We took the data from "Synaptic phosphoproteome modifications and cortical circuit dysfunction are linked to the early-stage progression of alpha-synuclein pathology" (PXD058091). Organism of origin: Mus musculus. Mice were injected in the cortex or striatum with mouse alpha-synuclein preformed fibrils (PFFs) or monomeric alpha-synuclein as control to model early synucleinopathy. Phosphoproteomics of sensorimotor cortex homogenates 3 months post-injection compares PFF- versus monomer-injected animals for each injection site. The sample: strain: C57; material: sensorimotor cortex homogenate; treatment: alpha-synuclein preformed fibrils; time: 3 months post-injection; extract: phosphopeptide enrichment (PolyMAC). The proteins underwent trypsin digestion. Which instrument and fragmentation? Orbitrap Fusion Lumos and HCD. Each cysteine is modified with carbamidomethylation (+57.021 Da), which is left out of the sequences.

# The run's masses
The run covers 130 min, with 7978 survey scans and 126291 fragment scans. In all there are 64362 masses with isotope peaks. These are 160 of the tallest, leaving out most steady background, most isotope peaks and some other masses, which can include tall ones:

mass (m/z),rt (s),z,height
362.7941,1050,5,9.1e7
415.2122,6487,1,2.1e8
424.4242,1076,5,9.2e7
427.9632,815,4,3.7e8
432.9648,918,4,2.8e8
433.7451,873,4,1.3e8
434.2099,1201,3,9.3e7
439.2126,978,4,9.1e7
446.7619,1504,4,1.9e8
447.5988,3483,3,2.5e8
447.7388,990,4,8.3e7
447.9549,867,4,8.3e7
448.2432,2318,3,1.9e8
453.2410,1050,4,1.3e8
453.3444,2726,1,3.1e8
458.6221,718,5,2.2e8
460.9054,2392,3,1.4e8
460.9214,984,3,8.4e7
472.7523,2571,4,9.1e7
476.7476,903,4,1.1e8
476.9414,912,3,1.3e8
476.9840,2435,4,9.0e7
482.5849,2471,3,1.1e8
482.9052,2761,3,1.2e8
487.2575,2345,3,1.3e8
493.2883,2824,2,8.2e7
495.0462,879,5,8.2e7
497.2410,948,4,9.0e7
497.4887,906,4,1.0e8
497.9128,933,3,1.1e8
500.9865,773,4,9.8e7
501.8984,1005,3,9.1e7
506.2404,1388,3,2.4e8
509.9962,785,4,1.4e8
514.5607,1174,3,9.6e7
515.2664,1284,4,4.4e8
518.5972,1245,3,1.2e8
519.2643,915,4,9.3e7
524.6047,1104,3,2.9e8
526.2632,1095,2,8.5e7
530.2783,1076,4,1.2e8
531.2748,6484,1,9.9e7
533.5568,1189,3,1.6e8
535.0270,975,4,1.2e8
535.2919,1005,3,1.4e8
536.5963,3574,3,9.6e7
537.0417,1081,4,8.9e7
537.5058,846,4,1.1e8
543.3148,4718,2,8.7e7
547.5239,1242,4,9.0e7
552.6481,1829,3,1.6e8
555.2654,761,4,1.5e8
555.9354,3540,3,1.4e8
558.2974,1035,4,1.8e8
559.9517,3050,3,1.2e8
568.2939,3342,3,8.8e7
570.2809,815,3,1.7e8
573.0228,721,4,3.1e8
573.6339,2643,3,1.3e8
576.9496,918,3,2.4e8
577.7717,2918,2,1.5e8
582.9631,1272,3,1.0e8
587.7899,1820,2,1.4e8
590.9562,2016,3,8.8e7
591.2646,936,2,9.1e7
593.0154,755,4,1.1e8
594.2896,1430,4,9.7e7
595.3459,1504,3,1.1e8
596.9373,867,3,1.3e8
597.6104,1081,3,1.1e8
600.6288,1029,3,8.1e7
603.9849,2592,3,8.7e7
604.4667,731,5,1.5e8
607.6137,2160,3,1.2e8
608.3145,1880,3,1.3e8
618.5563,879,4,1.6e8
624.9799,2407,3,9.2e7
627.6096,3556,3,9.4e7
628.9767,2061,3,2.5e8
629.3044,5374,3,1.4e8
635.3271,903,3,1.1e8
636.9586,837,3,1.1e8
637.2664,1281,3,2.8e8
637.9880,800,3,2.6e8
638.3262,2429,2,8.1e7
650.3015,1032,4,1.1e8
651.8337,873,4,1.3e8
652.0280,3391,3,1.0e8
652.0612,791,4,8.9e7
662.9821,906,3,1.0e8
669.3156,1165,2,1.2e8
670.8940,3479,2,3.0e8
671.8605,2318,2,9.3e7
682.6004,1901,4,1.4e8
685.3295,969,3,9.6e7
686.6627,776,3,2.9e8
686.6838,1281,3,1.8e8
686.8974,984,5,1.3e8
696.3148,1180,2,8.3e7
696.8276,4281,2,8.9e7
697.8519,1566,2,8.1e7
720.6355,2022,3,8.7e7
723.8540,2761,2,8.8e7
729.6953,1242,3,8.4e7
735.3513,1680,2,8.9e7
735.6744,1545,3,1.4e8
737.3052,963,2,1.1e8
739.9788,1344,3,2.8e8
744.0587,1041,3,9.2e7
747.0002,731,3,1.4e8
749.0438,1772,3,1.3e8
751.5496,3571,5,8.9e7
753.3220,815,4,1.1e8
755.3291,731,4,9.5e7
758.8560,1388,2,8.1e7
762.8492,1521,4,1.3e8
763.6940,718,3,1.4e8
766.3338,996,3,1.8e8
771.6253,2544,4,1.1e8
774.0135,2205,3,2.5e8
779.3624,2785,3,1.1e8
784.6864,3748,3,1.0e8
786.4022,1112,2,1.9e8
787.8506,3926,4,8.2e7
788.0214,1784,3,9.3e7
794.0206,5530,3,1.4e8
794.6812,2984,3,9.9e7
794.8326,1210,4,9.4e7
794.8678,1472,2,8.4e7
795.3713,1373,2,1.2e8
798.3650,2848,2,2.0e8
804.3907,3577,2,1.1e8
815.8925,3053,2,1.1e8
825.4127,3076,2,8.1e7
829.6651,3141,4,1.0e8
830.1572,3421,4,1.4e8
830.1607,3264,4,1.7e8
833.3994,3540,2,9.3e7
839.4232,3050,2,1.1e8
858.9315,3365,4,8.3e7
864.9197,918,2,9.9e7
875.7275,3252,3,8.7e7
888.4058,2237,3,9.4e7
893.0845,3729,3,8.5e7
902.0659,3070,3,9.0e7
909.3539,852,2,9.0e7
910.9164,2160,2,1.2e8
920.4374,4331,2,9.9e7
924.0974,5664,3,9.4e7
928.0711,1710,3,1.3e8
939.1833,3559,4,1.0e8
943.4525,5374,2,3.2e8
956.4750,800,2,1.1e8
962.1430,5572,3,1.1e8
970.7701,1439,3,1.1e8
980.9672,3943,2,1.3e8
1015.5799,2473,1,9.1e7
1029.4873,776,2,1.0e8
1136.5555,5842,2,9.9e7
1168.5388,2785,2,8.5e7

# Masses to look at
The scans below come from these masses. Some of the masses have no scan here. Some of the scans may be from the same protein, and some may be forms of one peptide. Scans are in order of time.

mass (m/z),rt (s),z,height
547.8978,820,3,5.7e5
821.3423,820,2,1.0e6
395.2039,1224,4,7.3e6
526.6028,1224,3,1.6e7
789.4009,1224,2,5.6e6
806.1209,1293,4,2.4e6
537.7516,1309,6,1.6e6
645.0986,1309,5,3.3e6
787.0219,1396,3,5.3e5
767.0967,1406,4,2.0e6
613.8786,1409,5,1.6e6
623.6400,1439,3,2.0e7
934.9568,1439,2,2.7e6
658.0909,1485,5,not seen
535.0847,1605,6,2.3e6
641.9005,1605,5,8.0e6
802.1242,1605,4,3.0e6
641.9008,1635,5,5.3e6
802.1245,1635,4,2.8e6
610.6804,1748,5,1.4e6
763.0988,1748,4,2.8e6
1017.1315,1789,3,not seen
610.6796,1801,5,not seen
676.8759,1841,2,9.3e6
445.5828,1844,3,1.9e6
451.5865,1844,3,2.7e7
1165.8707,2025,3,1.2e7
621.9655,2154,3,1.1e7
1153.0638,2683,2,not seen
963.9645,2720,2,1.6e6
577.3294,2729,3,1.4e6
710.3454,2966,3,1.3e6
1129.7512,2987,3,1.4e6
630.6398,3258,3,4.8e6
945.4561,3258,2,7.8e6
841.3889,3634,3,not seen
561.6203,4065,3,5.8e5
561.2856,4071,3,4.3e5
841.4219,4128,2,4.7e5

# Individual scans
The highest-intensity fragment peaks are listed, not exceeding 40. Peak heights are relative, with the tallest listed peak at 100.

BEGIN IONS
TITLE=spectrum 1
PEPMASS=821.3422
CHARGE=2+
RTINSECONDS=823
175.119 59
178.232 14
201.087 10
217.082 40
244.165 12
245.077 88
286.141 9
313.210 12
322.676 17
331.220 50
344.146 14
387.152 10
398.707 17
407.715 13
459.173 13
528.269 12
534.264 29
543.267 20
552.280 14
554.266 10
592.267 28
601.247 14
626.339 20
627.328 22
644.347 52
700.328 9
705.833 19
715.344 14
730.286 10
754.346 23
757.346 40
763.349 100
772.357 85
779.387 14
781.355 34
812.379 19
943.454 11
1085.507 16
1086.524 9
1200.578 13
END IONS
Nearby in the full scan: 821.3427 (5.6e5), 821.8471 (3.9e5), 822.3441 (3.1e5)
Peaks accounted for:
ion	m/z
y1+	175.12
y2+	331.22
y5+	644.35
y10++	592.27
b2+	245.08
b3+	344.15
b4+	459.17
b6+	601.25
b7+	730.29
y2-H2O+	313.21
y5-H2O+	626.34
y5-NH3+	627.33
y7-H3PO4++	407.72
y8-H3PO4+	943.45
y10-H3PO4++	543.27
a2+	217.08
prec-H3PO4++	772.36
int(AE)	201.09
int(VDA)	286.14
int(DAAE)	387.15
Sequence: DEVDAAEST(ph)PTDRR
Confidence in the match: 0.95
Other contenders: DEVDAAES(ph)TPTDRR (prob. 0.05)
The site of the modification is ambiguous.
Protein: Band 4.1-like protein 3 (Epb41l3, Q9WV92)

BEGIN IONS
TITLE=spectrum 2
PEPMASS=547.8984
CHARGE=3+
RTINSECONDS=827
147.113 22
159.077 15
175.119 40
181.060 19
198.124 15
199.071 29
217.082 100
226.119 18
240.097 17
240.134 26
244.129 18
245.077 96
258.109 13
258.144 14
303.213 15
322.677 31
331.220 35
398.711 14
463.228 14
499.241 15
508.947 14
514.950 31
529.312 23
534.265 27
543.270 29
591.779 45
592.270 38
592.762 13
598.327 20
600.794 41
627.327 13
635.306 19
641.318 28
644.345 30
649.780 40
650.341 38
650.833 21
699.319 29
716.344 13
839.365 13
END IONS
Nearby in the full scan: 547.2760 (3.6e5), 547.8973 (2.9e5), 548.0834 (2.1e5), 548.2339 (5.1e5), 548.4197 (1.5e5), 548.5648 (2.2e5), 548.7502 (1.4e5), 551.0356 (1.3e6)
Peaks accounted for:
ion	m/z
y1+	175.12
y2+	331.22
y5+	644.35
y5++	322.68
y11++	649.78
b2+	245.08
y5-NH3+	627.33
y10-H3PO4++	543.27
a2+	217.08
int(DAA)	258.11
Sequence: DEVDAAES(ph)TPTDRR
Confidence in the match: 0.45
Other contenders: DEVDAAEST(ph)PTDRR (prob. 0.40)
The site of the modification is ambiguous.
Protein: Band 4.1-like protein 3 (Epb41l3, Q9WV92)

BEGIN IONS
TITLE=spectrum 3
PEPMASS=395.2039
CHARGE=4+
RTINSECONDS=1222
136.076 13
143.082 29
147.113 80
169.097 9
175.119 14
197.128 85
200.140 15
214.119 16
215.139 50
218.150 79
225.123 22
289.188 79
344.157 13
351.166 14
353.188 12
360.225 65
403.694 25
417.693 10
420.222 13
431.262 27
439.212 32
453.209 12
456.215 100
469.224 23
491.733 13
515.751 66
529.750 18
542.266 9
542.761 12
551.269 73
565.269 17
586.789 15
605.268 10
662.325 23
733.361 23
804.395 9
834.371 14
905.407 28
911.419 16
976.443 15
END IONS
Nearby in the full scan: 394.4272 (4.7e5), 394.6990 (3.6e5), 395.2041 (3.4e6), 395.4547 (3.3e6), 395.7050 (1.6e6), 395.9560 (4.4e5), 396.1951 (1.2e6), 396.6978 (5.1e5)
Peaks accounted for:
ion	m/z
y1+	147.11
y2+	218.15
y3+	289.19
y4+	360.23
y5+	431.26
y2-H2O+	200.14
b2-H2O+	225.12
b8-H2O+	911.42
b8-H2O++	456.22
b9-H2O++	529.75
b10-H2O++	565.27
a2+	215.14
int(AA)	143.08
int(AAA)	214.12
Sequence: EIGDKDRDFAAAAAK
Confidence in the match: 0.90
Protein: Band 4.1-like protein 3 (Epb41l3, Q9WV92)

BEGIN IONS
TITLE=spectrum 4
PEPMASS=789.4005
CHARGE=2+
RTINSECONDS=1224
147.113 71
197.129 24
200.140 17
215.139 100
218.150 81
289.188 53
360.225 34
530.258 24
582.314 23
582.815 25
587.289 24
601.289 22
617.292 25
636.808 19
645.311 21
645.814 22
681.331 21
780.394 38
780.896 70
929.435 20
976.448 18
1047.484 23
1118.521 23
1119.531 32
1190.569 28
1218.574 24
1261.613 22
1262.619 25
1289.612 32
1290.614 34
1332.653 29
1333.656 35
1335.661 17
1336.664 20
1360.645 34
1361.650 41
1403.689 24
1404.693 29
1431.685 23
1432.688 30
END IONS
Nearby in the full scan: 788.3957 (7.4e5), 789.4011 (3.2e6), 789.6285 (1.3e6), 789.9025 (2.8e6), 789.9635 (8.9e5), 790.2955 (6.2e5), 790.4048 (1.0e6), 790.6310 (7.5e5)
Same neutral mass as scan 3, at another charge and at about the same time. Recurring here: that scan's y1+, y2+, y3+ and y4+.
Peaks accounted for:
ion	m/z
y1+	147.11
y2+	218.15
y3+	289.19
y4+	360.23
y11++	582.31
y13+	1335.66
b8+	929.44
b11+	1218.57
b12+	1289.61
b12++	645.31
b13+	1360.65
b14+	1431.69
y2-H2O+	200.14
y12-NH3+	1261.61
a2+	215.14
a13+	1332.65
a14+	1403.69
prec-H2O++	780.39
prec-NH3++	780.90
y11++ isotope	582.82
b12++ isotope	645.81
y12-NH3+ isotope	1262.62
b12+ isotope	1290.61
a13+ isotope	1333.66
y13+ isotope	1336.66
b13+ isotope	1361.65
a14+ isotope	1404.69
b14+ isotope	1432.69
Sequence: EIGDKDRDFAAAAAK
Confidence in the match: 0.99
Protein: Band 4.1-like protein 3 (Epb41l3, Q9WV92)

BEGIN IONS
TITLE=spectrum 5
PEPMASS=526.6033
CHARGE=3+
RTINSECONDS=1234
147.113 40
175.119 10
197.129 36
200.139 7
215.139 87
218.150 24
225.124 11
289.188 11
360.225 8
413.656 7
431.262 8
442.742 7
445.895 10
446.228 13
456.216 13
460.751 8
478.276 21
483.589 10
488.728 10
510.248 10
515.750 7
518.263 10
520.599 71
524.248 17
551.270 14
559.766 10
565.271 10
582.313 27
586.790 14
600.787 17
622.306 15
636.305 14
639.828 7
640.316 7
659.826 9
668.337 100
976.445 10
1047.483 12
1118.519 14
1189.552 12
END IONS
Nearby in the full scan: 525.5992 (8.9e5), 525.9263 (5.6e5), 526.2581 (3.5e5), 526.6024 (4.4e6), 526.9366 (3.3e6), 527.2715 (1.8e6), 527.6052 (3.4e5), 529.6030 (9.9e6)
The same neutral mass as scan 3, in a different charge state and at about the same time. Recurring here: that scan's y1+, y2+, y3+, y4+ and y5+.
Peaks accounted for:
ion	m/z
y1+	147.11
y2+	218.15
y3+	289.19
y4+	360.23
y5+	431.26
y9++	460.75
y10++	518.26
y11++	582.31
y12++	639.83
y13++	668.34
y13+++	445.90
y14+++	483.59
y2-H2O+	200.14
y13-NH3++	659.83
b2-H2O+	225.12
b8-H2O++	456.22
b10-H2O++	565.27
b11-H2O++	600.79
b12-H2O++	636.31
a2+	215.14
prec-H2O+++	520.60
y13+++ isotope	446.23
Sequence: EIGDKDRDFAAAAAK
Confidence in the match: 0.99
Protein: Band 4.1-like protein 3 (Epb41l3, Q9WV92)

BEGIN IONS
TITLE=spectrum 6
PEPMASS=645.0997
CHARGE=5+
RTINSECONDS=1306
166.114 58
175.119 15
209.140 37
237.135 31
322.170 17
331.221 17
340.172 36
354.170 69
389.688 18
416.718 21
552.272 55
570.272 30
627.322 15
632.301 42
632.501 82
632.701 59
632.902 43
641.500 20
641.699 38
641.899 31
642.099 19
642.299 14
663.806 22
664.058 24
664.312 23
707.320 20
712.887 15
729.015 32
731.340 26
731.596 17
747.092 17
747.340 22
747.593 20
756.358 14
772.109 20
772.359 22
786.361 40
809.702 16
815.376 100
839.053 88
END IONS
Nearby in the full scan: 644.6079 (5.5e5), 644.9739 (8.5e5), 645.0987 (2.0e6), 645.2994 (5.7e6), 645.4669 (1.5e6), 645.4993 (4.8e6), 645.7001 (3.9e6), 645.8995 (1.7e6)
Peaks accounted for:
ion	m/z
y1+	175.12
y2+	331.22
y2++	166.11
y7++	416.72
y10++	552.27
y20+++	729.02
y22+++	786.36
y23+++	815.38
y24+++	839.05
b2+	237.14
b5+	570.27
b6++	354.17
b7++	389.69
y5-NH3+	627.32
y14-H2O++	772.36
a2+	209.14
prec-CH4SO^5	632.30
prec-H2O^5	641.50
prec-NH3^5	641.70
prec-CH4SO^5 isotope	632.50
prec-CH4SO^5 2nd isotope	632.70
prec-CH4SO^5 3rd isotope	632.90
prec-NH3^5 isotope	641.90
prec-NH3^5 2nd isotope	642.10
prec-NH3^5 3rd isotope	642.30
Sequence: HVM(ox)SVHASGDASHTARDEVDAAESTPTDRR
Confidence in the match: 0.90
Protein: Band 4.1-like protein 3 (Epb41l3, Q9WV92)

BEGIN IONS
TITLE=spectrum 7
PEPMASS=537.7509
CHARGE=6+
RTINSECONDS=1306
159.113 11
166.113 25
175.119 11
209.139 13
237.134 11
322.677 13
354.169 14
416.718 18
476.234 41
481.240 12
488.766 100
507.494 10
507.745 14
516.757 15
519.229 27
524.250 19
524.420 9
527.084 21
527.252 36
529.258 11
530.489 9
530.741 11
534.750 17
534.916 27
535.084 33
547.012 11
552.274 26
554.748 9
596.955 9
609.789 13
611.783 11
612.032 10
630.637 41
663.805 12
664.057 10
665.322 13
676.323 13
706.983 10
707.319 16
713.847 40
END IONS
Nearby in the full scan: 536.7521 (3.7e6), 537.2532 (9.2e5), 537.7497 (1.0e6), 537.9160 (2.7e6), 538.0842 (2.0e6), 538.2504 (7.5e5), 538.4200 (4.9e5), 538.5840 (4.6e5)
The same neutral mass as scan 6, at another charge and at about the same time. The peaks in common include that scan's b2+, b6++, y1+, y2++, y7++ and y10++.
Peaks accounted for:
ion	m/z
y1+	175.12
y2++	166.11
y5++	322.68
y7++	416.72
y8++	481.24
y9++	516.76
y10++	552.27
y11++	609.79
y16+++	596.96
y17+++	630.64
y18+++	676.32
b2+	237.13
b6+	707.32
b6++	354.17
b10++	519.23
b11++	554.75
b20+++	706.98
y9-H2O++	507.75
a2+	209.14
prec-CH4SO^6	527.08
prec-H2O^6	534.75
prec-NH3^6	534.92
prec-CH4SO^6 isotope	527.25
prec-NH3^6 isotope	535.08
Sequence: HVM(ox)SVHASGDASHTARDEVDAAESTPTDRR
Confidence in the match: 0.99
Protein: Band 4.1-like protein 3 (Epb41l3, Q9WV92)

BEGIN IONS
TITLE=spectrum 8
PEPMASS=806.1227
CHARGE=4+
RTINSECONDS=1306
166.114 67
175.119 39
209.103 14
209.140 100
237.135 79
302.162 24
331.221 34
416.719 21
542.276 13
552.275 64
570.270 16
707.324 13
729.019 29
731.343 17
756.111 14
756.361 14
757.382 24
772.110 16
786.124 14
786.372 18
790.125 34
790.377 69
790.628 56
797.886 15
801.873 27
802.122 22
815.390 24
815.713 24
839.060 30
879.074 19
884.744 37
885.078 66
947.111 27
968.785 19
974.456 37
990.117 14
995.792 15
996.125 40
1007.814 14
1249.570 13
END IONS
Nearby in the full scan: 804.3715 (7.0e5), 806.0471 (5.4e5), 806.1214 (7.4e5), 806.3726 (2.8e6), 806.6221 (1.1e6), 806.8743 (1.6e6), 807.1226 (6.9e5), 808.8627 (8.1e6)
The same neutral mass as scan 7, in a different charge state and at about the same time. Shared peaks include that scan's b2+, b6+, y1+, y2++, y7++ and y10++.
Peaks accounted for:
ion	m/z
y1+	175.12
y2+	331.22
y2++	166.11
y7++	416.72
y10++	552.28
y20+++	729.02
y22+++	786.37
y24+++	839.06
y25+++	884.74
y28+++	995.79
b2+	237.14
b5+	570.27
b6+	707.32
y7-NH3+	815.39
y24-NH3++	1249.57
a2+	209.14
a5+	542.28
prec-CH4SO++++	790.13
prec-NH3++++	801.87
int(HA)	209.10
prec-CH4SO++++ isotope	790.38
prec-CH4SO++++ 2nd isotope	790.63
prec-NH3++++ isotope	802.12
y25+++ isotope	885.08
y28+++ isotope	996.13
Sequence: HVM(ox)SVHASGDASHTARDEVDAAESTPTDRR
Confidence in the match: 0.90
Protein: Band 4.1-like protein 3 (Epb41l3, Q9WV92)

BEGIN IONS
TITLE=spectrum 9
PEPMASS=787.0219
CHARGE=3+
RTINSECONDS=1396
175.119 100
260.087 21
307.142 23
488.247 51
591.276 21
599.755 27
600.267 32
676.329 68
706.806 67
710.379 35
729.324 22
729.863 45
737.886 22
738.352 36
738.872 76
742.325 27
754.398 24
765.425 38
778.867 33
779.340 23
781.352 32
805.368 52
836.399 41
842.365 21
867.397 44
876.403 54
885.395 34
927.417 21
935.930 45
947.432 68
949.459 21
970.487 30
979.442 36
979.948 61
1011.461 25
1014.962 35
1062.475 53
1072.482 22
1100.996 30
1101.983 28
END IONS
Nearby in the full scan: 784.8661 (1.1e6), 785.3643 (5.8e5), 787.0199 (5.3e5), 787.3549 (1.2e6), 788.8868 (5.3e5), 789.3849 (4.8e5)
Peaks accounted for:
ion	m/z
y1+	175.12
y4+	488.25
y6+	676.33
y7+	805.37
y8+	876.40
y9+	947.43
y10+	1062.48
y14++	781.35
y16++	867.40
y17++	935.93
y18++	979.44
y19++	1014.96
y20++	1072.48
y21++	1101.00
b12++	599.76
b14++	706.81
b15++	742.33
b17++	842.37
y17-NH3++	927.42
int(SGD)	260.09
y18++ isotope	979.95
Sequence: ASGDASHTARDEVDAAESTPTDR
Confidence in the match: 0.99
Protein: Band 4.1-like protein 3 (Epb41l3, Q9WV92)

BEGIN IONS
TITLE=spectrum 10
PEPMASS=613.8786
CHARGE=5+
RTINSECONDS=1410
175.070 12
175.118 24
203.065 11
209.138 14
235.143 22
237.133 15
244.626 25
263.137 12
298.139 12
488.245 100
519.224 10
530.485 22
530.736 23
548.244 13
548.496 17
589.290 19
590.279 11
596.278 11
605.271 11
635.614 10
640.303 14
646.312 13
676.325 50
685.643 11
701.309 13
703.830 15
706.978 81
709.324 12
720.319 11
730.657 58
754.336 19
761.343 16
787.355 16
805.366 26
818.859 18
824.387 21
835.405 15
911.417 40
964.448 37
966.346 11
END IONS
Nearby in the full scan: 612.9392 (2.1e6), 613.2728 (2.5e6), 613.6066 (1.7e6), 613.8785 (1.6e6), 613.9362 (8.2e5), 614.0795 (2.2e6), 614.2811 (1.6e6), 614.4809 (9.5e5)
Relative to scan 7, the neutral mass is about 156.11 Da lighter. Shared peaks include that scan's b2+, b10++, b20+++ and y1+. Moved by the same mass, divided by the ion's charge: scan 7's y5++ to 244.63 (y4++ here).
Peaks accounted for:
ion	m/z
y1+	175.12
y4+	488.25
y4++	244.63
y5+	589.29
y6+	676.33
y7+	805.37
b2+	237.13
b10++	519.22
b18+++	635.61
b20+++	706.98
b21+++	730.66
b22+++	754.34
y7-H2O+	787.36
a2+	209.14
Sequence: HVM(ox)SVHASGDASHTARDEVDAAESTPTDR
Confidence in the match: 0.90
Protein: Band 4.1-like protein 3 (Epb41l3, Q9WV92)

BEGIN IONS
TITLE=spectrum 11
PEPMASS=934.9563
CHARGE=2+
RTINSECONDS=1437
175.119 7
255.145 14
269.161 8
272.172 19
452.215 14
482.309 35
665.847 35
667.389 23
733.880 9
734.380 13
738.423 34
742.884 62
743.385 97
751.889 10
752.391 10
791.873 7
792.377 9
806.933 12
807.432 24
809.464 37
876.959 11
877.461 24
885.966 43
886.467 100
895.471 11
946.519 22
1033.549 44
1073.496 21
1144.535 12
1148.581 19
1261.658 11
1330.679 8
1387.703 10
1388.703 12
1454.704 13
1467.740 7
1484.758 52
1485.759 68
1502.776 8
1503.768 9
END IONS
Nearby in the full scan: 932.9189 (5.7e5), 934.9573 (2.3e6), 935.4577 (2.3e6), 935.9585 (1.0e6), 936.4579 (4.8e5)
Peaks accounted for:
ion	m/z
y1+	175.12
y2+	272.17
y4+	482.31
y6+	667.39
y7+	738.42
y8+	809.46
y9+	946.52
y10+	1033.55
y11+	1148.58
y12+	1261.66
y15++	791.87
y2-NH3+	255.15
y13-H3PO4+	1330.68
y13-H3PO4++	665.85
y14-H3PO4+	1387.70
y15-H3PO4+	1484.76
y15-H3PO4++	742.88
y16-H3PO4++	806.93
b3-H2O+	269.16
prec-H3PO4++	885.97
y15-H3PO4++ isotope	743.39
y15++ isotope	792.38
y16-H3PO4++ isotope	807.43
y14-H3PO4+ isotope	1388.70
y15-H3PO4+ isotope	1485.76
Sequence: GTKPGS(ph)LDSHAAGQPLPR
Confidence in the match: 0.99
Protein: 1-phosphatidylinositol 4,5-bisphosphate phosphodiesterase eta-2 (Plch2, A2AP18)

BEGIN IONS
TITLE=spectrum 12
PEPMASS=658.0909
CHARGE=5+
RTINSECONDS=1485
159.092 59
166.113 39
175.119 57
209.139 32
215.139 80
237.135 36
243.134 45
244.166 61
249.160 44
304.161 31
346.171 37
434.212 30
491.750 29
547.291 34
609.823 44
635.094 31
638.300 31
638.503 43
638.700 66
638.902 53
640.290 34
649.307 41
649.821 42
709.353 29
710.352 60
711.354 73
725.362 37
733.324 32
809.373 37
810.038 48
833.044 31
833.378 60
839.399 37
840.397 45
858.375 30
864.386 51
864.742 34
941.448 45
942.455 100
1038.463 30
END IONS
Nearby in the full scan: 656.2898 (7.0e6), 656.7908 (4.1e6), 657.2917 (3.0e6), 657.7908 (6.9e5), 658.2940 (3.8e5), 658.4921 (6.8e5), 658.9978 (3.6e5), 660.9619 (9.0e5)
Peaks accounted for:
ion	m/z
y1+	175.12
y2++	166.11
y4+	547.29
b2+	237.14
b6++	346.17
a2+	209.14
prec-H3PO4^5	638.30
prec-H3PO4^5 isotope	638.50
prec-H3PO4^5 2nd isotope	638.70
prec-H3PO4^5 3rd isotope	638.90
Sequence: HVMSVHAS(ph)GDASHTARDEVDAAESTPTDRR isolated at M+1
Confidence in the match: 0.15
Other contenders: HVMSVHASGDAS(ph)HTARDEVDAAESTPTDRR isolated at M+1 (prob. 0.10); HVMS(ph)VHASGDASHTARDEVDAAESTPTDRR isolated at M+1 (prob. 0.10); HVMSVHASGDASHT(ph)ARDEVDAAESTPTDRR isolated at M+1 (prob. 0.05)
The site of the modification is ambiguous.
Protein: Band 4.1-like protein 3 (Epb41l3, Q9WV92), if the peptide is right

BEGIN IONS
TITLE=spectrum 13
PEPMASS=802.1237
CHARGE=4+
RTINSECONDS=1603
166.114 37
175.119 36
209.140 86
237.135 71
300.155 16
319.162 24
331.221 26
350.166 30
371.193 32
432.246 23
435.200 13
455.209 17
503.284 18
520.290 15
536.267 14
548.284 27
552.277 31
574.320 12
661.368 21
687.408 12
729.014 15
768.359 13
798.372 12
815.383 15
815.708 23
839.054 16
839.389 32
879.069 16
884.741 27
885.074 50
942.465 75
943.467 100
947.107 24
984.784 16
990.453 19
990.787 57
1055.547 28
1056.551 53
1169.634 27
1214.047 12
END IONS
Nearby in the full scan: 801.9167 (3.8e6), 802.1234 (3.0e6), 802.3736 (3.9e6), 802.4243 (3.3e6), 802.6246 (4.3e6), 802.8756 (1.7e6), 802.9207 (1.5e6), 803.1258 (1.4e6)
Compared with scan 8, this peptide measures about 16.00 Da lighter. Recurring here: scan 8's b2+, y1+, y2+, y2++, y10++, y20+++, y24+++ and y25+++. Moved by the same mass, divided by the ion's charge: scan 8's y28+++ to 990.45.
Peaks accounted for:
ion	m/z
y1+	175.12
y2+	331.22
y2++	166.11
y10++	552.28
y20+++	729.01
y24+++	839.05
y25+++	884.74
y28+++	990.45
b2+	237.14
b4+	455.21
y8-H2O+	943.47
y23-NH3++	1214.05
b3-H2O+	350.17
b5-H2O+	536.27
a2+	209.14
int(TPT)	300.16
y24+++ isotope	839.39
y25+++ isotope	885.07
y28+++ isotope	990.79
Sequence: HVMSVHASGDASHTARDEVDAAESTPTDRR
Confidence in the match: 0.90
Protein: Band 4.1-like protein 3 (Epb41l3, Q9WV92)
Apparently also in the isolation window: APEHIIPQPTQTDR, 2+, precursor 801.92. Ions: b4+ 435.20, b5+ 548.28, b6+ 661.37, y8+ 942.47, y9+ 1055.55

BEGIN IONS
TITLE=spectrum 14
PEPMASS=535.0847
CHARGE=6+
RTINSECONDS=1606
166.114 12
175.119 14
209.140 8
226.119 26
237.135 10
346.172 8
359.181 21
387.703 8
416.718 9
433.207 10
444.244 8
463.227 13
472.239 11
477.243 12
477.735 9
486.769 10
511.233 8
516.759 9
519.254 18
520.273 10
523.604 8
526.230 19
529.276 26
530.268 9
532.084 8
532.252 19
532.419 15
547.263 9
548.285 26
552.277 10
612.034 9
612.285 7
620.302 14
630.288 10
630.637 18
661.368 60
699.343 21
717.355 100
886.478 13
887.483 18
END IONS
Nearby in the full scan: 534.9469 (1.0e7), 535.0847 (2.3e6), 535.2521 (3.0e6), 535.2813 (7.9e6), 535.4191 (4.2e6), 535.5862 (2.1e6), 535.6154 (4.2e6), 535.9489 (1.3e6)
The same neutral mass as scan 13, at another charge and at about the same time. Recurring here: that scan's b2+, y1+, y2++ and y10++.
Peaks accounted for:
ion	m/z
y1+	175.12
y2++	166.11
y7++	416.72
y9++	516.76
y10++	552.28
y17+++	630.64
b2+	237.14
b6++	346.17
b10++	511.23
b18+++	630.29
y4-NH3+	530.27
y8-H2O++	472.24
a2+	209.14
prec-H2O^6	532.08
prec-NH3^6	532.25
prec-NH3^6 isotope	532.42
Sequence: HVMSVHASGDASHTARDEVDAAESTPTDRR
Confidence in the match: 0.90
Protein: Band 4.1-like protein 3 (Epb41l3, Q9WV92)
Apparently also in the isolation window: APEHIIPQPTQTDR, 3+, precursor 534.95. Ions: y4+ 519.25, b5+ 548.29, y5+ 620.30, b6+ 661.37, y6+ 717.36, b8+ 886.48

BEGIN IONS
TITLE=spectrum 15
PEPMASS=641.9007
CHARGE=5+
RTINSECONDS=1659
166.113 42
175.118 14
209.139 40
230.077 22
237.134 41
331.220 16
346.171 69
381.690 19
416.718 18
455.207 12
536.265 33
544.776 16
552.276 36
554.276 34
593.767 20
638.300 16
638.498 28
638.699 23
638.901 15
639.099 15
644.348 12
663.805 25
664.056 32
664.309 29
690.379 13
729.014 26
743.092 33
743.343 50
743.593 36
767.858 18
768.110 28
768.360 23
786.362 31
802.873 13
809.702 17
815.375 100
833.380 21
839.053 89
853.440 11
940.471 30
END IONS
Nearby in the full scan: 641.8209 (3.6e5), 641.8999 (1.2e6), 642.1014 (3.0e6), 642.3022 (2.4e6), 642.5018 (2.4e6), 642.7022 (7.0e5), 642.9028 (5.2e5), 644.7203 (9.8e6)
The same neutral mass as scan 13, at another charge. Shared peaks include scan 13's b2+, b4+, y1+, y2+, y2++, y10++, y20+++ and y24+++.
Peaks accounted for:
ion	m/z
y1+	175.12
y2+	331.22
y2++	166.11
y5+	644.35
y7++	416.72
y10++	552.28
y20+++	729.01
y22+++	786.36
y23+++	815.38
y24+++	839.05
b2+	237.13
b4+	455.21
b5+	554.28
b6++	346.17
b7++	381.69
b5-H2O+	536.27
a2+	209.14
prec-H2O^5	638.30
prec-NH3^5	638.50
prec-NH3^5 isotope	638.70
prec-NH3^5 2nd isotope	638.90
prec-NH3^5 3rd isotope	639.10
Sequence: HVMSVHASGDASHTARDEVDAAESTPTDRR
Confidence in the match: 0.90
Protein: Band 4.1-like protein 3 (Epb41l3, Q9WV92)

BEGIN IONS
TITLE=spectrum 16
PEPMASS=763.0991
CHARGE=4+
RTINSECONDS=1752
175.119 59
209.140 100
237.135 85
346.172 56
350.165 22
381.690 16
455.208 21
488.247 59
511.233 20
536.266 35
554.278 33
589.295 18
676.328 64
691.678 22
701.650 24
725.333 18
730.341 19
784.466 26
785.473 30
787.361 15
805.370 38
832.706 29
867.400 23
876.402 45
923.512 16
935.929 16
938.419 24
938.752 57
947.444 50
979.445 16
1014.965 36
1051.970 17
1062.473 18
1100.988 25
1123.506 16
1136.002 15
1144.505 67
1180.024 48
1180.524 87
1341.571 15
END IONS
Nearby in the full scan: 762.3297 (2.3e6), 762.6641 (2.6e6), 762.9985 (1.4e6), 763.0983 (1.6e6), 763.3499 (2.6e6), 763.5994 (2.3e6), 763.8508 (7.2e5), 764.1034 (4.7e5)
Relative to scan 10, the neutral mass is about 15.99 Da lighter. The peaks in common include scan 10's b2+, y1+, y4+, y5+, y6+ and y7+. Shifted by that mass, divided by the ion's charge: scan 10's b10++ to 511.23, b20+++ to 701.65, b21+++ to 725.33.
Peaks accounted for:
ion	m/z
y1+	175.12
y4+	488.25
y5+	589.30
y6+	676.33
y7+	805.37
y8+	876.40
y9+	947.44
y10+	1062.47
y16++	867.40
y17++	935.93
y18++	979.45
y19++	1014.97
y21++	1100.99
y22++	1144.51
y23++	1180.02
y24+++	832.71
y27+++	938.42
b2+	237.14
b4+	455.21
b5+	554.28
b6++	346.17
b7++	381.69
b10++	511.23
b20++	1051.97
b20+++	701.65
b21+++	725.33
y7-H2O+	787.36
y22-NH3++	1136.00
b3-H2O+	350.17
b5-H2O+	536.27
a2+	209.14
y27+++ isotope	938.75
y23++ isotope	1180.52
Sequence: HVMSVHASGDASHTARDEVDAAESTPTDR
Confidence in the match: 0.99
Protein: Band 4.1-like protein 3 (Epb41l3, Q9WV92)

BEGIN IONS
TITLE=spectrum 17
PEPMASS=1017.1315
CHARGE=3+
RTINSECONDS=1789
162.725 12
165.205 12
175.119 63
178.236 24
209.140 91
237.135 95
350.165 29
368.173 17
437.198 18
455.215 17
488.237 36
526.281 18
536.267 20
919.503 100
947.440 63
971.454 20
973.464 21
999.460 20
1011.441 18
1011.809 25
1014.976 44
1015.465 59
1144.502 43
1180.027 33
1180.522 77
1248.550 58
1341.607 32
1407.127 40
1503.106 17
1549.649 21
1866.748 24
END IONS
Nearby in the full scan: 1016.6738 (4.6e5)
The same neutral mass as scan 16, at another charge. Shared peaks include scan 16's b2+, b4+, y1+, y4+, y9+, y19++, y22++ and y23++.
Peaks accounted for:
ion	m/z
y1+	175.12
y4+	488.24
y9+	947.44
y19++	1014.98
y22++	1144.50
y23++	1180.03
y24++	1248.55
y26++	1341.61
y27++	1407.13
b2+	237.14
b3+	368.17
b4+	455.22
b3-H2O+	350.17
b4-H2O+	437.20
b5-H2O+	536.27
a2+	209.14
prec-NH3+++	1011.44
y23++ isotope	1180.52
Sequence: HVMSVHASGDASHTARDEVDAAESTPTDR
Confidence in the match: 0.90
Protein: Band 4.1-like protein 3 (Epb41l3, Q9WV92)

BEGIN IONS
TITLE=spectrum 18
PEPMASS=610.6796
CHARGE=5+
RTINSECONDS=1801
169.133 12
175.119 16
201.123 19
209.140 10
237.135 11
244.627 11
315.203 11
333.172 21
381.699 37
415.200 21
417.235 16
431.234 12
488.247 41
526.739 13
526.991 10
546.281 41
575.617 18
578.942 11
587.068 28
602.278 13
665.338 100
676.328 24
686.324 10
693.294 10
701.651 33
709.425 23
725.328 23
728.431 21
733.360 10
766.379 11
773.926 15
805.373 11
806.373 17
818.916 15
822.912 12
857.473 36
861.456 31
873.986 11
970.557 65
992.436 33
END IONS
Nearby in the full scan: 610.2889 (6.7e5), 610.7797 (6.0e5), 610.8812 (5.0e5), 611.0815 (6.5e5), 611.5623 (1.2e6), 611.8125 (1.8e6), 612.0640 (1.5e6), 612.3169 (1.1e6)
The same neutral mass as scan 16, at another charge. Recurring here: that scan's b2+, b20+++, b21+++, y1+, y4+, y6+ and y7+.
Peaks accounted for:
ion	m/z
y1+	175.12
y4+	488.25
y4++	244.63
y6+	676.33
y7+	805.37
b2+	237.14
b20+++	701.65
b21+++	725.33
a2+	209.14
Sequence: HVMSVHASGDASHTARDEVDAAESTPTDR
Confidence in the match: 0.90
Protein: Band 4.1-like protein 3 (Epb41l3, Q9WV92)
Apparently also in the isolation window: ARPEPNPVIEGDLKPAK, 3+, precursor 611.01. Ions: y3+ 315.20, b6+ 665.34, y7+ 728.43, y8+ 857.47, b8+ 861.46, y9+ 970.56

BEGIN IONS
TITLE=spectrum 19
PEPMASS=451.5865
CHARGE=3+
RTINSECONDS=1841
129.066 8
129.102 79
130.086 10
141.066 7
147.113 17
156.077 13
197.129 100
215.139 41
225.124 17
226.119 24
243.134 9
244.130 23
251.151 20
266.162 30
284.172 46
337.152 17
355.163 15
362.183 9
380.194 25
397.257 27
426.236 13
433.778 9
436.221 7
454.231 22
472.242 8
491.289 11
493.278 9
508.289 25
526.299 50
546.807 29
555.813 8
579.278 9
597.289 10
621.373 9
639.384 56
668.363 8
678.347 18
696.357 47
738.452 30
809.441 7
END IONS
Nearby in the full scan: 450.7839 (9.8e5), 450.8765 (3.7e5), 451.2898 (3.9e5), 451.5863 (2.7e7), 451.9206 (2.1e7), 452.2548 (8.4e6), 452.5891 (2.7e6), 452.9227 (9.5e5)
Peaks accounted for:
ion	m/z
y1+	147.11
y2+	284.17
y3+	397.26
y4+	526.30
y5+	639.38
y6+	738.45
y7++	433.78
y8++	491.29
y9++	555.81
b2+	243.13
y1-H2O+	129.10
y1-NH3+	130.09
y2-H2O+	266.16
y4-H2O+	508.29
y5-H2O+	621.37
y9-H2O++	546.81
b2-H2O+	225.12
b5-H2O+	597.29
b6-H2O+	696.36
b7-H2O+	809.44
a2+	215.14
int(DK)	244.13
int(LH)	251.15
int(ELH-H2O)	362.18
int(ELH)	380.19
int(EDKV)	472.24
int(IELH)	493.28
Sequence: ELEDKVIELHK
Confidence in the match: 0.99
Protein: Band 4.1-like protein 3 (Epb41l3, Q9WV92)

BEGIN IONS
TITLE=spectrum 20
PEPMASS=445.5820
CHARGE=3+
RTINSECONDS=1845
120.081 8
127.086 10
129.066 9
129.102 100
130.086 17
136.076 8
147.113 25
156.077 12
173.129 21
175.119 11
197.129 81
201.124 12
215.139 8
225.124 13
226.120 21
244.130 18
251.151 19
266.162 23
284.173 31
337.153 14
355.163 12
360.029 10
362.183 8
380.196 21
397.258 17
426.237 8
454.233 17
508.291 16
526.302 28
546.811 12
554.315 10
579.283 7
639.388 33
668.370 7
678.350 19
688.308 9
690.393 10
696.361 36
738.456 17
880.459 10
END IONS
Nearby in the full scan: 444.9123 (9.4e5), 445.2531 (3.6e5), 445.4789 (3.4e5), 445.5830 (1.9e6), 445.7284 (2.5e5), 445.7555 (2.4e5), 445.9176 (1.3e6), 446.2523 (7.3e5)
Compared with scan 19, this peptide measures about 18.01 Da lighter. Recurring here: that scan's y1+, y2+, y3+, y4+, y5+ and y6+. Moved by the same mass, divided by the ion's charge: that scan's y9++ to 546.81.
Peaks accounted for:
ion	m/z
y1+	147.11
y2+	284.17
y3+	397.26
y4+	526.30
y5+	639.39
y6+	738.46
y9++	546.81
b6+	696.36
y1-H2O+	129.10
y1-NH3+	130.09
y2-H2O+	266.16
y4-H2O+	508.29
b2-H2O+	225.12
b5-H2O+	579.28
b6-H2O+	678.35
a2+	215.14
a6+	668.37
int(ED(-h2o)K-H2O)	337.15
int(ED(-h2o)K)	355.16
int(ELH-H2O)	362.18
int(ELH)	380.20
int(ED(-h2o)KV)	454.23
Sequence: ELED(-h2o)KVIELHK
Confidence in the match: 0.50
Other contenders: ELE(-h2o)DKVIELHK (prob. 0.35)
The site of the modification is ambiguous.
Protein: Band 4.1-like protein 3 (Epb41l3, Q9WV92)

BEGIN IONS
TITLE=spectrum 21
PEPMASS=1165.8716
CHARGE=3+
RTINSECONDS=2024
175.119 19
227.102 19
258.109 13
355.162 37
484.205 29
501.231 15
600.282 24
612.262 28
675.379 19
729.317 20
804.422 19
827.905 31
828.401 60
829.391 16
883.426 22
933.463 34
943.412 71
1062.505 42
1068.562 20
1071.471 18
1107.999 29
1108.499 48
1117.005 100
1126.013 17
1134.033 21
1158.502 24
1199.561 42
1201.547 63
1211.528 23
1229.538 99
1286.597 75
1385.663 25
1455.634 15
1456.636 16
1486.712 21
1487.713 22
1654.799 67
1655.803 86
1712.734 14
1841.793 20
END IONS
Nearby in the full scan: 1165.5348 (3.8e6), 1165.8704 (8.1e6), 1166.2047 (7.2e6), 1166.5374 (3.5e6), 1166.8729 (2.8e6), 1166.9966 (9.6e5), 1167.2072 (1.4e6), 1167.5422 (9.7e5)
Peaks accounted for:
ion	m/z
y1+	175.12
y6+	675.38
y7+	804.42
y8+	933.46
y9+	1062.51
y10+	1199.56
y11+	1286.60
y12+	1385.66
y13+	1486.71
y15+	1654.80
y15++	827.91
b2+	258.11
b6+	729.32
b8+	943.41
b9+	1071.47
b10+	1158.50
b11+	1229.54
b13+	1455.63
b15+	1712.73
y16-NH3++	883.43
b11-H2O+	1211.53
a11+	1201.55
int(PE)	227.10
int(PEQ)	355.16
int(PEQE)	484.21
int(PEQEQ)	612.26
y15++ isotope	828.40
b13+ isotope	1456.64
y13+ isotope	1487.71
y15+ isotope	1655.80
Sequence: EQRGEEVDQSAPEQEQPATVSHEEEQASTIR isolated at M+1
Confidence in the match: 0.60
Other contenders: EQRGEEVDQSAPEQEQ(deam)PATVSHEEEQASTIR (prob. 0.25)
Either deamidation, or the instrument picked a heavier isotope.
Protein: Band 4.1-like protein 3 (Epb41l3, Q9WV92)

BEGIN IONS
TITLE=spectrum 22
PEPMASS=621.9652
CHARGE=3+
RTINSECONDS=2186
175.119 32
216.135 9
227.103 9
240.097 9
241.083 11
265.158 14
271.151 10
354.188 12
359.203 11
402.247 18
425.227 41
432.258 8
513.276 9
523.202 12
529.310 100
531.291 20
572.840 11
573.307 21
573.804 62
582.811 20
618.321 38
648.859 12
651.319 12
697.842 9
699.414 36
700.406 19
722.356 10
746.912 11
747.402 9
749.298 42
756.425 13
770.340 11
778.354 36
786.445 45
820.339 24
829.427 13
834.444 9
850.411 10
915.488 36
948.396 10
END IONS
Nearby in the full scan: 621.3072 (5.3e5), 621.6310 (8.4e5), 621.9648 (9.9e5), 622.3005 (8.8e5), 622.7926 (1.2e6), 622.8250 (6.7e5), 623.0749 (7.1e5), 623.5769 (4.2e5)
Peaks accounted for:
ion	m/z
y1+	175.12
y3+	402.25
y4+	531.29
y5+	618.32
y6+	778.35
b2+	216.14
b7+	829.43
y2-H2O+	271.15
y4-H2O+	513.28
Sequence: SKIEELEEQCSEINR
Confidence in the match: 0.99
Protein: Homer protein homolog 2 (Homer2, Q9QWW1)

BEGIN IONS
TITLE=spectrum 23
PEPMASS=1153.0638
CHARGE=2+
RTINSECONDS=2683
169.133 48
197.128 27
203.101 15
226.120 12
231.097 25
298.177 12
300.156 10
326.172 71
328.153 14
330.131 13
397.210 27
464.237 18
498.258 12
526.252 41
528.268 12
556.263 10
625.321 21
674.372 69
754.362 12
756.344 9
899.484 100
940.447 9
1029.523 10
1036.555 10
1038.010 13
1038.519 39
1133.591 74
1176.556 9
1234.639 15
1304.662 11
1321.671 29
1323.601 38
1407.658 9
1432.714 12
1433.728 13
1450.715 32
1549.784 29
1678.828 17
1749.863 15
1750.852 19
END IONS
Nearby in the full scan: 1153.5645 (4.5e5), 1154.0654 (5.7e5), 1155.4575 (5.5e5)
Peaks accounted for:
ion	m/z
y4+	464.24
y6+	674.37
y8+	899.48
y9+	1036.56
y10+	1133.59
y11+	1234.64
y12+	1321.67
y13+	1450.72
y14+	1549.78
y15+	1678.83
y16+	1749.86
y19++	1038.01
b2+	231.10
b3+	328.15
b5+	556.26
b7+	756.34
y12-NH3+	1304.66
y13-H2O+	1432.71
a2+	203.10
a3+	300.16
a5+	528.27
int(PV-CO)	169.13
int(PV)	197.13
int(PQ)	226.12
int(PLS)	298.18
int(EPV)	326.17
int(EAE)	330.13
int(PVEA)	397.21
int(PVEAE)	526.25
int(PVEAEV)	625.32
y13-H2O+ isotope	1433.73
y16+ isotope	1750.85
Sequence: TEPVEAEVESTPHPQPLSTEK
Confidence in the match: 0.99
Protein: Band 4.1-like protein 3 (Epb41l3, Q9WV92)

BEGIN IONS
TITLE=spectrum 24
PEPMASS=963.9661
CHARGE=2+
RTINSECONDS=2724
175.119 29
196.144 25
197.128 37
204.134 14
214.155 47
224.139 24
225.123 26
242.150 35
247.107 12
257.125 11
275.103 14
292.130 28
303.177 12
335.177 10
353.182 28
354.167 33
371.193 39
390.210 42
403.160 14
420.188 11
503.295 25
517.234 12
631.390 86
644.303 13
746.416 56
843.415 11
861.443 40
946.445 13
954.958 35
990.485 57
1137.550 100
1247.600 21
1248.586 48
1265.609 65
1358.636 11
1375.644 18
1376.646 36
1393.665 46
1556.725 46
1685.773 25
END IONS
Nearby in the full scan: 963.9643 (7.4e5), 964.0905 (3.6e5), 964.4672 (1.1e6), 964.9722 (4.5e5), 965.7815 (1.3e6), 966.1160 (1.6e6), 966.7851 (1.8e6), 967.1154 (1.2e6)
Peaks accounted for:
ion	m/z
y1+	175.12
y2+	303.18
y3+	390.21
y4+	503.30
y5+	631.39
y6+	746.42
y7+	861.44
y8+	990.49
y9+	1137.55
y10+	1265.61
y11+	1393.67
y12+	1556.73
y13+	1685.77
b2+	242.15
b3+	371.19
y10-H2O+	1247.60
y10-NH3+	1248.59
y11-NH3+	1376.65
b2-H2O+	224.14
b2-NH3+	225.12
b3-H2O+	353.18
b3-NH3+	354.17
b4-NH3+	517.23
b5-H2O+	644.30
a2+	214.16
prec-H2O++	954.96
int(QQ)	257.13
int(YQ)	292.13
int(YQQ)	420.19
Sequence: QLEYQQFEDDKLSQR
Confidence in the match: 0.99
Protein: Band 4.1-like protein 3 (Epb41l3, Q9WV92)

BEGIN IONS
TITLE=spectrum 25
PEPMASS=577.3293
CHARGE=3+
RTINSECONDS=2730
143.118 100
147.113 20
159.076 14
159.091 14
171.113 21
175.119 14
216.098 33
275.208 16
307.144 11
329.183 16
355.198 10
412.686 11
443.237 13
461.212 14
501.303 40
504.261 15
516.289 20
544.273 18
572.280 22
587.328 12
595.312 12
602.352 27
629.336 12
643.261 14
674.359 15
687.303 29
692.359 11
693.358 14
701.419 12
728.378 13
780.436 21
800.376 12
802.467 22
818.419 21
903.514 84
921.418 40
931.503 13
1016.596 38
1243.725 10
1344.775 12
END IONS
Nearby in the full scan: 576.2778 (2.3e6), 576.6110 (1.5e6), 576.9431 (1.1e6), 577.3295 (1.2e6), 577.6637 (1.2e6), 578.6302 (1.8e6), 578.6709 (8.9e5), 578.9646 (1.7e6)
Peaks accounted for:
ion	m/z
y1+	147.11
y2+	275.21
y4+	501.30
y5+	602.35
y6+	701.42
y7+	802.47
y8+	903.51
y9+	1016.60
y11+	1243.73
y12+	1344.78
y14++	780.44
b2+	171.11
a2+	143.12
int(SQ)	216.10
int(ISQ)	329.18
int(PEK)	355.20
Sequence: GISQTNLITTVTPEKK
Confidence in the match: 0.99
Protein: Band 4.1-like protein 3 (Epb41l3, Q9WV92)
Apparently also in the isolation window: RAEFLGSGLLQHDCK, 3+, precursor 577.63. Ions: y2+ 307.14, b6+ 674.36, y6+ 800.38, b8+ 818.42, b9+ 931.50

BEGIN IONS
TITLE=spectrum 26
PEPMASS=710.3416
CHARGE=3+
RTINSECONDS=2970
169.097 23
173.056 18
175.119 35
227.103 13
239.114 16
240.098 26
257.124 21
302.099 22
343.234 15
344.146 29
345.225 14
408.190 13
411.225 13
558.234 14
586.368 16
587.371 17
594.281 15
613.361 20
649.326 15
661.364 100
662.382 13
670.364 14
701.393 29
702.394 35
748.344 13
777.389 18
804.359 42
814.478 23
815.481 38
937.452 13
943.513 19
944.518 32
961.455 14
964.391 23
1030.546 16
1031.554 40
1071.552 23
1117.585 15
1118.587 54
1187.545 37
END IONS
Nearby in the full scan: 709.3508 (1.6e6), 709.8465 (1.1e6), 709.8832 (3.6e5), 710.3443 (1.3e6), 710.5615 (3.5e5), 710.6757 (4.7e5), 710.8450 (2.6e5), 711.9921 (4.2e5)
Peaks accounted for:
ion	m/z
y3+	343.23
y6+	748.34
y9+	961.46
y11+	1187.55
y11++	594.28
b2+	257.12
b2-H2O+	239.11
b2-NH3+	240.10
b4-NH3+	408.19
b6-H2O+	649.33
b7-H2O+	777.39
int(PALE)	411.23
Sequence: QQPALEQFPEAAAHST(ph)PVK
Confidence in the match: 0.65
Other contenders: QQPALEQFPEAAAHS(ph)TPVK (prob. 0.25)
The site of the modification is ambiguous.
Protein: Band 4.1-like protein 3 (Epb41l3, Q9WV92)

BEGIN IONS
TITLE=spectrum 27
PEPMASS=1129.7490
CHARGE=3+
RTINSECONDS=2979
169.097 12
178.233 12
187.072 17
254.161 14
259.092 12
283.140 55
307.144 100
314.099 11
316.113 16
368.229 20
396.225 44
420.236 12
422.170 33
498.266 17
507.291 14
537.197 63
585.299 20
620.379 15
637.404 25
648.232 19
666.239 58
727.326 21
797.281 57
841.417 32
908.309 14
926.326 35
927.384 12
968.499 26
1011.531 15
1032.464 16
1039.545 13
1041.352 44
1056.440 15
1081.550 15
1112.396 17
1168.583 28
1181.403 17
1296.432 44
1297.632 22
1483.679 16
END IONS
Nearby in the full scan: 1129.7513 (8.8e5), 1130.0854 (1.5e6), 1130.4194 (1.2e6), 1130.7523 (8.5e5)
Peaks accounted for:
ion	m/z
y2+	307.14
y3+	422.17
y4+	537.20
y5+	666.24
y6+	797.28
y7+	926.33
y8+	1041.35
y9+	1112.40
b6+	637.40
b9+	968.50
b10+	1039.55
b11+	1168.58
b12+	1297.63
b14+	1483.68
y5-H2O+	648.23
y7-H2O+	908.31
y10-H3PO4+	1181.40
y11-H3PO4+	1296.43
b5-NH3+	507.29
b6-NH3+	620.38
int(PA)	169.10
int(DA)	187.07
int(EE)	259.09
int(PAN)	283.14
int(EDA)	316.11
int(LPAN)	396.23
Sequence: KLPANISEDAEEGEVS(ph)DEDS(ph)ADEMEDDCK
Confidence in the match: 0.99
Protein: 1-phosphatidylinositol 4,5-bisphosphate phosphodiesterase eta-2 (Plch2, A2AP18)

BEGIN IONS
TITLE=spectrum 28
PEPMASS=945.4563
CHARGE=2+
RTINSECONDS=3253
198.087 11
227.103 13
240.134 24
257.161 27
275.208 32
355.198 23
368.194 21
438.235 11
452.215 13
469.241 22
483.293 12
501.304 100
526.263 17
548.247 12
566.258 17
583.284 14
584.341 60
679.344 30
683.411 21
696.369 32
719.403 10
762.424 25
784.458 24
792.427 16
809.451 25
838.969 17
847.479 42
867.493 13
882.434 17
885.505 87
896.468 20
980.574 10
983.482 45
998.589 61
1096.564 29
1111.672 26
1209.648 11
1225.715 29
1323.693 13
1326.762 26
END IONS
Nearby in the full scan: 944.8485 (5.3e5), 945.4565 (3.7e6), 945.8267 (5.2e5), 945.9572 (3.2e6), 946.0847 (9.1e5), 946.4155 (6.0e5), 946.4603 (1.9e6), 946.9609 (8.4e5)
Peaks accounted for:
ion	m/z
y2+	275.21
y4+	501.30
y7+	882.43
y8+	983.48
y9+	1096.56
y10+	1209.65
y11+	1323.69
y4-H2O+	483.29
y5-H3PO4+	584.34
y6-H3PO4+	683.41
y7-H3PO4+	784.46
y8-H3PO4+	885.51
y9-H3PO4+	998.59
y10-H3PO4+	1111.67
y11-H3PO4+	1225.72
y12-H3PO4+	1326.76
b3-H3PO4+	240.13
b4-H3PO4+	368.19
b5-H3PO4+	469.24
b6-H3PO4+	583.28
b7-H3PO4+	696.37
b8-H3PO4+	809.45
prec-H3PO4++	896.47
int(PE)	227.10
int(PEK)	355.20
Sequence: GIS(ph)QTNLITTVT(ph)PEKK
Confidence in the match: 0.98
Protein: Band 4.1-like protein 3 (Epb41l3, Q9WV92)

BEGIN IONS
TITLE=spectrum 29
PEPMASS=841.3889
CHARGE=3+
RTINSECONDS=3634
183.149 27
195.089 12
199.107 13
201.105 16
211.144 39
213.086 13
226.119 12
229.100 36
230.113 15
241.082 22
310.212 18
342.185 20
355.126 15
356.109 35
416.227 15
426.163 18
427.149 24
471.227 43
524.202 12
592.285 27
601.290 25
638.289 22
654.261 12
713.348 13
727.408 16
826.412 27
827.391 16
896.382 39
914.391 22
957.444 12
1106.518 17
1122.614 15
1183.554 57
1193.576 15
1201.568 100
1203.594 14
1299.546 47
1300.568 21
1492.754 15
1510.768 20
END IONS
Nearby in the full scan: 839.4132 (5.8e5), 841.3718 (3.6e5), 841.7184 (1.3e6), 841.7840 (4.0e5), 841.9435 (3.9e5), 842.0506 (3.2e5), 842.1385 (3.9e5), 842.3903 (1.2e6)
Peaks accounted for:
ion	m/z
y11+	1299.55
b8+	914.39
y11-H3PO4+	1201.57
y11-H3PO4++	601.29
y14-H3PO4+	1510.77
b2-NH3+	241.08
b3-H2O+	355.13
b3-NH3+	356.11
b4-H2O+	426.16
b4-NH3+	427.15
b5-NH3+	524.20
b6-H2O+	654.26
b8-H2O+	896.38
b10-H2O+	1106.52
a2+	230.11
int(PL-CO)	183.15
int(PM-CO)	201.11
int(PL)	211.14
int(PM)	229.10
int(PLV)	310.21
int(PMI)	342.19
int(PMIE)	471.23
int(PEETKQ)	713.35
Sequence: QEDAPMIEPLVPEETKQSS(ph)GEK
Confidence in the match: 0.30
Other contenders: QEDAPMIEPLVPEETKQS(ph)SGEK (prob. 0.25); QEDAPMIEPLVPEET(ph)KQSSGEK (prob. 0.05)
The site of the modification is ambiguous.
Protein: Band 4.1-like protein 3 (Epb41l3, Q9WV92), if the peptide is right

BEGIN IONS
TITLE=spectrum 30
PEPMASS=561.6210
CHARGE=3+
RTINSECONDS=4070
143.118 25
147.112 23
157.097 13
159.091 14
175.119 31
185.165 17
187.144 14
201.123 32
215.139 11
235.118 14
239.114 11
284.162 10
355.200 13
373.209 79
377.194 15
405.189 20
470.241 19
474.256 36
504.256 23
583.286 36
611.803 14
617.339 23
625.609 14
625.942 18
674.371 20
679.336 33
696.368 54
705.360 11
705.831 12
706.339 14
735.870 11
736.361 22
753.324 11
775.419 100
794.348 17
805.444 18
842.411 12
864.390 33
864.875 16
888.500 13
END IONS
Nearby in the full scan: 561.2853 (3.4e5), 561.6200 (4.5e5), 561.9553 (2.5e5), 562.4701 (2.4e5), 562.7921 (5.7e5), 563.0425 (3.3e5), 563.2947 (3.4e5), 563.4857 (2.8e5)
Peaks accounted for:
ion	m/z
y1+	147.11
y3+	373.21
y4+	474.26
y6+	674.37
y7+	775.42
y8+	888.50
b7+	794.35
y3-H2O+	355.20
b6-H3PO4+	583.29
b7-H3PO4+	696.37
a2+	143.12
int(IT-CO)	187.14
int(TV)	201.12
int(IT)	215.14
Sequence: GIS(ph)QTNLITTVTPEK isolated at M+1
Confidence in the match: 0.55
Other contenders: GISQT(ph)NLITTVTPEK isolated at M+1 (prob. 0.40)
The site of the modification is ambiguous.
Protein: Band 4.1-like protein 3 (Epb41l3, Q9WV92)

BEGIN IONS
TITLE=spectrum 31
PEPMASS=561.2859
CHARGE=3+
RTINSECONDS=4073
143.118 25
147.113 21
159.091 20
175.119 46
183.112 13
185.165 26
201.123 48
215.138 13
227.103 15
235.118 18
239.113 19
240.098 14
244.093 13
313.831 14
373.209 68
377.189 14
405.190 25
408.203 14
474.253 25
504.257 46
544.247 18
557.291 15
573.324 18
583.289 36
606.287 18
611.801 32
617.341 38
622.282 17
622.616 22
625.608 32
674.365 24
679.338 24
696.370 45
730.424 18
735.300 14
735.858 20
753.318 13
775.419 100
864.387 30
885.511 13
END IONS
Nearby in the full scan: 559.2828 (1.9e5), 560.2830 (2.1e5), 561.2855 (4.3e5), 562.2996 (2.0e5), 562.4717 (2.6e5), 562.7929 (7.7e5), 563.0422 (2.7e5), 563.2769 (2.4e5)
Peaks accounted for:
ion	m/z
y1+	147.11
y3+	373.21
y4+	474.25
y5+	573.32
y6+	674.37
y7+	775.42
b6-H3PO4+	583.29
b7-H3PO4+	696.37
a2+	143.12
Sequence: GIS(ph)QTNLITTVTPEK
Confidence in the match: 0.60
Other contenders: GISQT(ph)NLITTVTPEK (prob. 0.35)
The site of the modification is ambiguous.
Protein: Band 4.1-like protein 3 (Epb41l3, Q9WV92)

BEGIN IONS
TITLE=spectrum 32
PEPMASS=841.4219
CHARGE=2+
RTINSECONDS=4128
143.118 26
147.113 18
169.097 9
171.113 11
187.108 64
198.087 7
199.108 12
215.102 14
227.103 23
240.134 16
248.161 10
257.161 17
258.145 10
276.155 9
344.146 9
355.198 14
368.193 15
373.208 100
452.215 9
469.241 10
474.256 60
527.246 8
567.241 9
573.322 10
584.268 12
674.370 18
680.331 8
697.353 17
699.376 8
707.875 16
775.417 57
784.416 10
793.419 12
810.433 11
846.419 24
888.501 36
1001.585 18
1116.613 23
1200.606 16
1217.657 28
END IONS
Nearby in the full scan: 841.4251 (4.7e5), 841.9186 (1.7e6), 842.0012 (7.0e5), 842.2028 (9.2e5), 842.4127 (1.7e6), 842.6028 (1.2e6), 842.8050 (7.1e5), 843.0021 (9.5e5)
Against scan 28, this peptide measures about 208.07 Da lighter. Shifted by that mass: that scan's y7+ to 674.37 (y6+ here), y8+ to 775.42 (y7+ here), y9+ to 888.50 (y8+ here), y10+ to 1001.59 (y9+ here).
Peaks accounted for:
ion	m/z
y1+	147.11
y2+	276.16
y3+	373.21
y4+	474.26
y5+	573.32
y6+	674.37
y7+	775.42
y8+	888.50
y9+	1001.59
b2+	171.11
y2-H2O+	258.15
y3-H2O+	355.20
b3-H3PO4+	240.13
b4-H3PO4+	368.19
b5-H3PO4+	469.24
a2+	143.12
int(TP)	199.11
int(PE)	227.10
Sequence: GIS(ph)QTNLITTVTPEK
Confidence in the match: 0.60
Other contenders: GISQT(ph)NLITTVTPEK (prob. 0.40)
The site of the modification is ambiguous.
Protein: Band 4.1-like protein 3 (Epb41l3, Q9WV92)

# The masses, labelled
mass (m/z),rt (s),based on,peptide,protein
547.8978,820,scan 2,DEVDAAES(ph)TPTDRR (site uncertain),Epb41l3
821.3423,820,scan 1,DEVDAAEST(ph)PTDRR (site uncertain),Epb41l3
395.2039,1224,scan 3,EIGDKDRDFAAAAAK,Epb41l3
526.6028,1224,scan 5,EIGDKDRDFAAAAAK,Epb41l3
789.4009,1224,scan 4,EIGDKDRDFAAAAAK,Epb41l3
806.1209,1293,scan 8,HVM(ox)SVHASGDASHTARDEVDAAESTPTDRR,Epb41l3
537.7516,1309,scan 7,HVM(ox)SVHASGDASHTARDEVDAAESTPTDRR,Epb41l3
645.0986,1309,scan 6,HVM(ox)SVHASGDASHTARDEVDAAESTPTDRR,Epb41l3
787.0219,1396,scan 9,ASGDASHTARDEVDAAESTPTDR,Epb41l3
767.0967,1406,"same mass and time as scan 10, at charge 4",HVM(ox)SVHASGDASHTARDEVDAAESTPTDR,Epb41l3
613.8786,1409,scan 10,HVM(ox)SVHASGDASHTARDEVDAAESTPTDR,Epb41l3
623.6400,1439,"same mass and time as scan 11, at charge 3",GTKPGS(ph)LDSHAAGQPLPR,Plch2
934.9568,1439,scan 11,GTKPGS(ph)LDSHAAGQPLPR,Plch2
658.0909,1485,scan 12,HVMSVHAS(ph)GDASHTARDEVDAAESTPTDRR isolated at M+1 (only a guess),"Epb41l3, if the peptide is right"
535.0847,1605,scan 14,HVMSVHASGDASHTARDEVDAAESTPTDRR,Epb41l3
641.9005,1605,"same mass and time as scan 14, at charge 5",HVMSVHASGDASHTARDEVDAAESTPTDRR,Epb41l3
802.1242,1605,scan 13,HVMSVHASGDASHTARDEVDAAESTPTDRR,Epb41l3
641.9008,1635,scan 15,HVMSVHASGDASHTARDEVDAAESTPTDRR,Epb41l3
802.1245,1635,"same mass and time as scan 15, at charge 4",HVMSVHASGDASHTARDEVDAAESTPTDRR,Epb41l3
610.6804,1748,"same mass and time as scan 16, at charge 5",HVMSVHASGDASHTARDEVDAAESTPTDR,Epb41l3
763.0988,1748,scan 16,HVMSVHASGDASHTARDEVDAAESTPTDR,Epb41l3
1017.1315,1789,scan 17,HVMSVHASGDASHTARDEVDAAESTPTDR,Epb41l3
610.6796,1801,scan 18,HVMSVHASGDASHTARDEVDAAESTPTDR,Epb41l3
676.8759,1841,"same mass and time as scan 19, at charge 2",ELEDKVIELHK,Epb41l3
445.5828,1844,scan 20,ELED(-h2o)KVIELHK (site uncertain),Epb41l3
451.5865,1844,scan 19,ELEDKVIELHK,Epb41l3
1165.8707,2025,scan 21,EQRGEEVDQSAPEQEQPATVSHEEEQASTIR isolated at M+1 (uncertain),Epb41l3
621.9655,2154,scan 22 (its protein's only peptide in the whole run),SKIEELEEQCSEINR,Homer2 (rests on one peptide)
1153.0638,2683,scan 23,TEPVEAEVESTPHPQPLSTEK,Epb41l3
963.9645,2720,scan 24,QLEYQQFEDDKLSQR,Epb41l3
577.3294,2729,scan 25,GISQTNLITTVTPEKK,Epb41l3
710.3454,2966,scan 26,QQPALEQFPEAAAHST(ph)PVK (site uncertain),Epb41l3
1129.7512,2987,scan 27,KLPANISEDAEEGEVS(ph)DEDS(ph)ADEMEDDCK,Plch2
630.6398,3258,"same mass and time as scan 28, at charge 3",GIS(ph)QTNLITTVT(ph)PEKK,Epb41l3
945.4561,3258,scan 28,GIS(ph)QTNLITTVT(ph)PEKK,Epb41l3
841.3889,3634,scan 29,QEDAPMIEPLVPEETKQSS(ph)GEK (only a guess),"Epb41l3, if the peptide is right"
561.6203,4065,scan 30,GIS(ph)QTNLITTVTPEK isolated at M+1 (site uncertain),Epb41l3
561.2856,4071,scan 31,GIS(ph)QTNLITTVTPEK (site uncertain),Epb41l3
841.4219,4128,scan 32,GIS(ph)QTNLITTVTPEK (site uncertain),Epb41l3

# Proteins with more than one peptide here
- Scans 1, 2, 3, 4, 5, 6, 7, 8, 9, 10, 13, 14, 15, 16, 17, 18, 19, 20, 21, 23, 24, 25, 26, 28, 30, 31 and 32: 12 peptides of Band 4.1-like protein 3 (Epb41l3, Q9WV92). These scans cover residues 49-67, 69-98, 270-280, 484-499, 669-689, 701-730 and 747-777 of its 929 residues. Scans 12 and 29 may belong here too.
- Scans 11 and 27: 2 peptides of 1-phosphatidylinositol 4,5-bisphosphate phosphodiesterase eta-2 (Plch2, A2AP18). These scans cover residues 546-574 and 982-999 of its 1501 residues.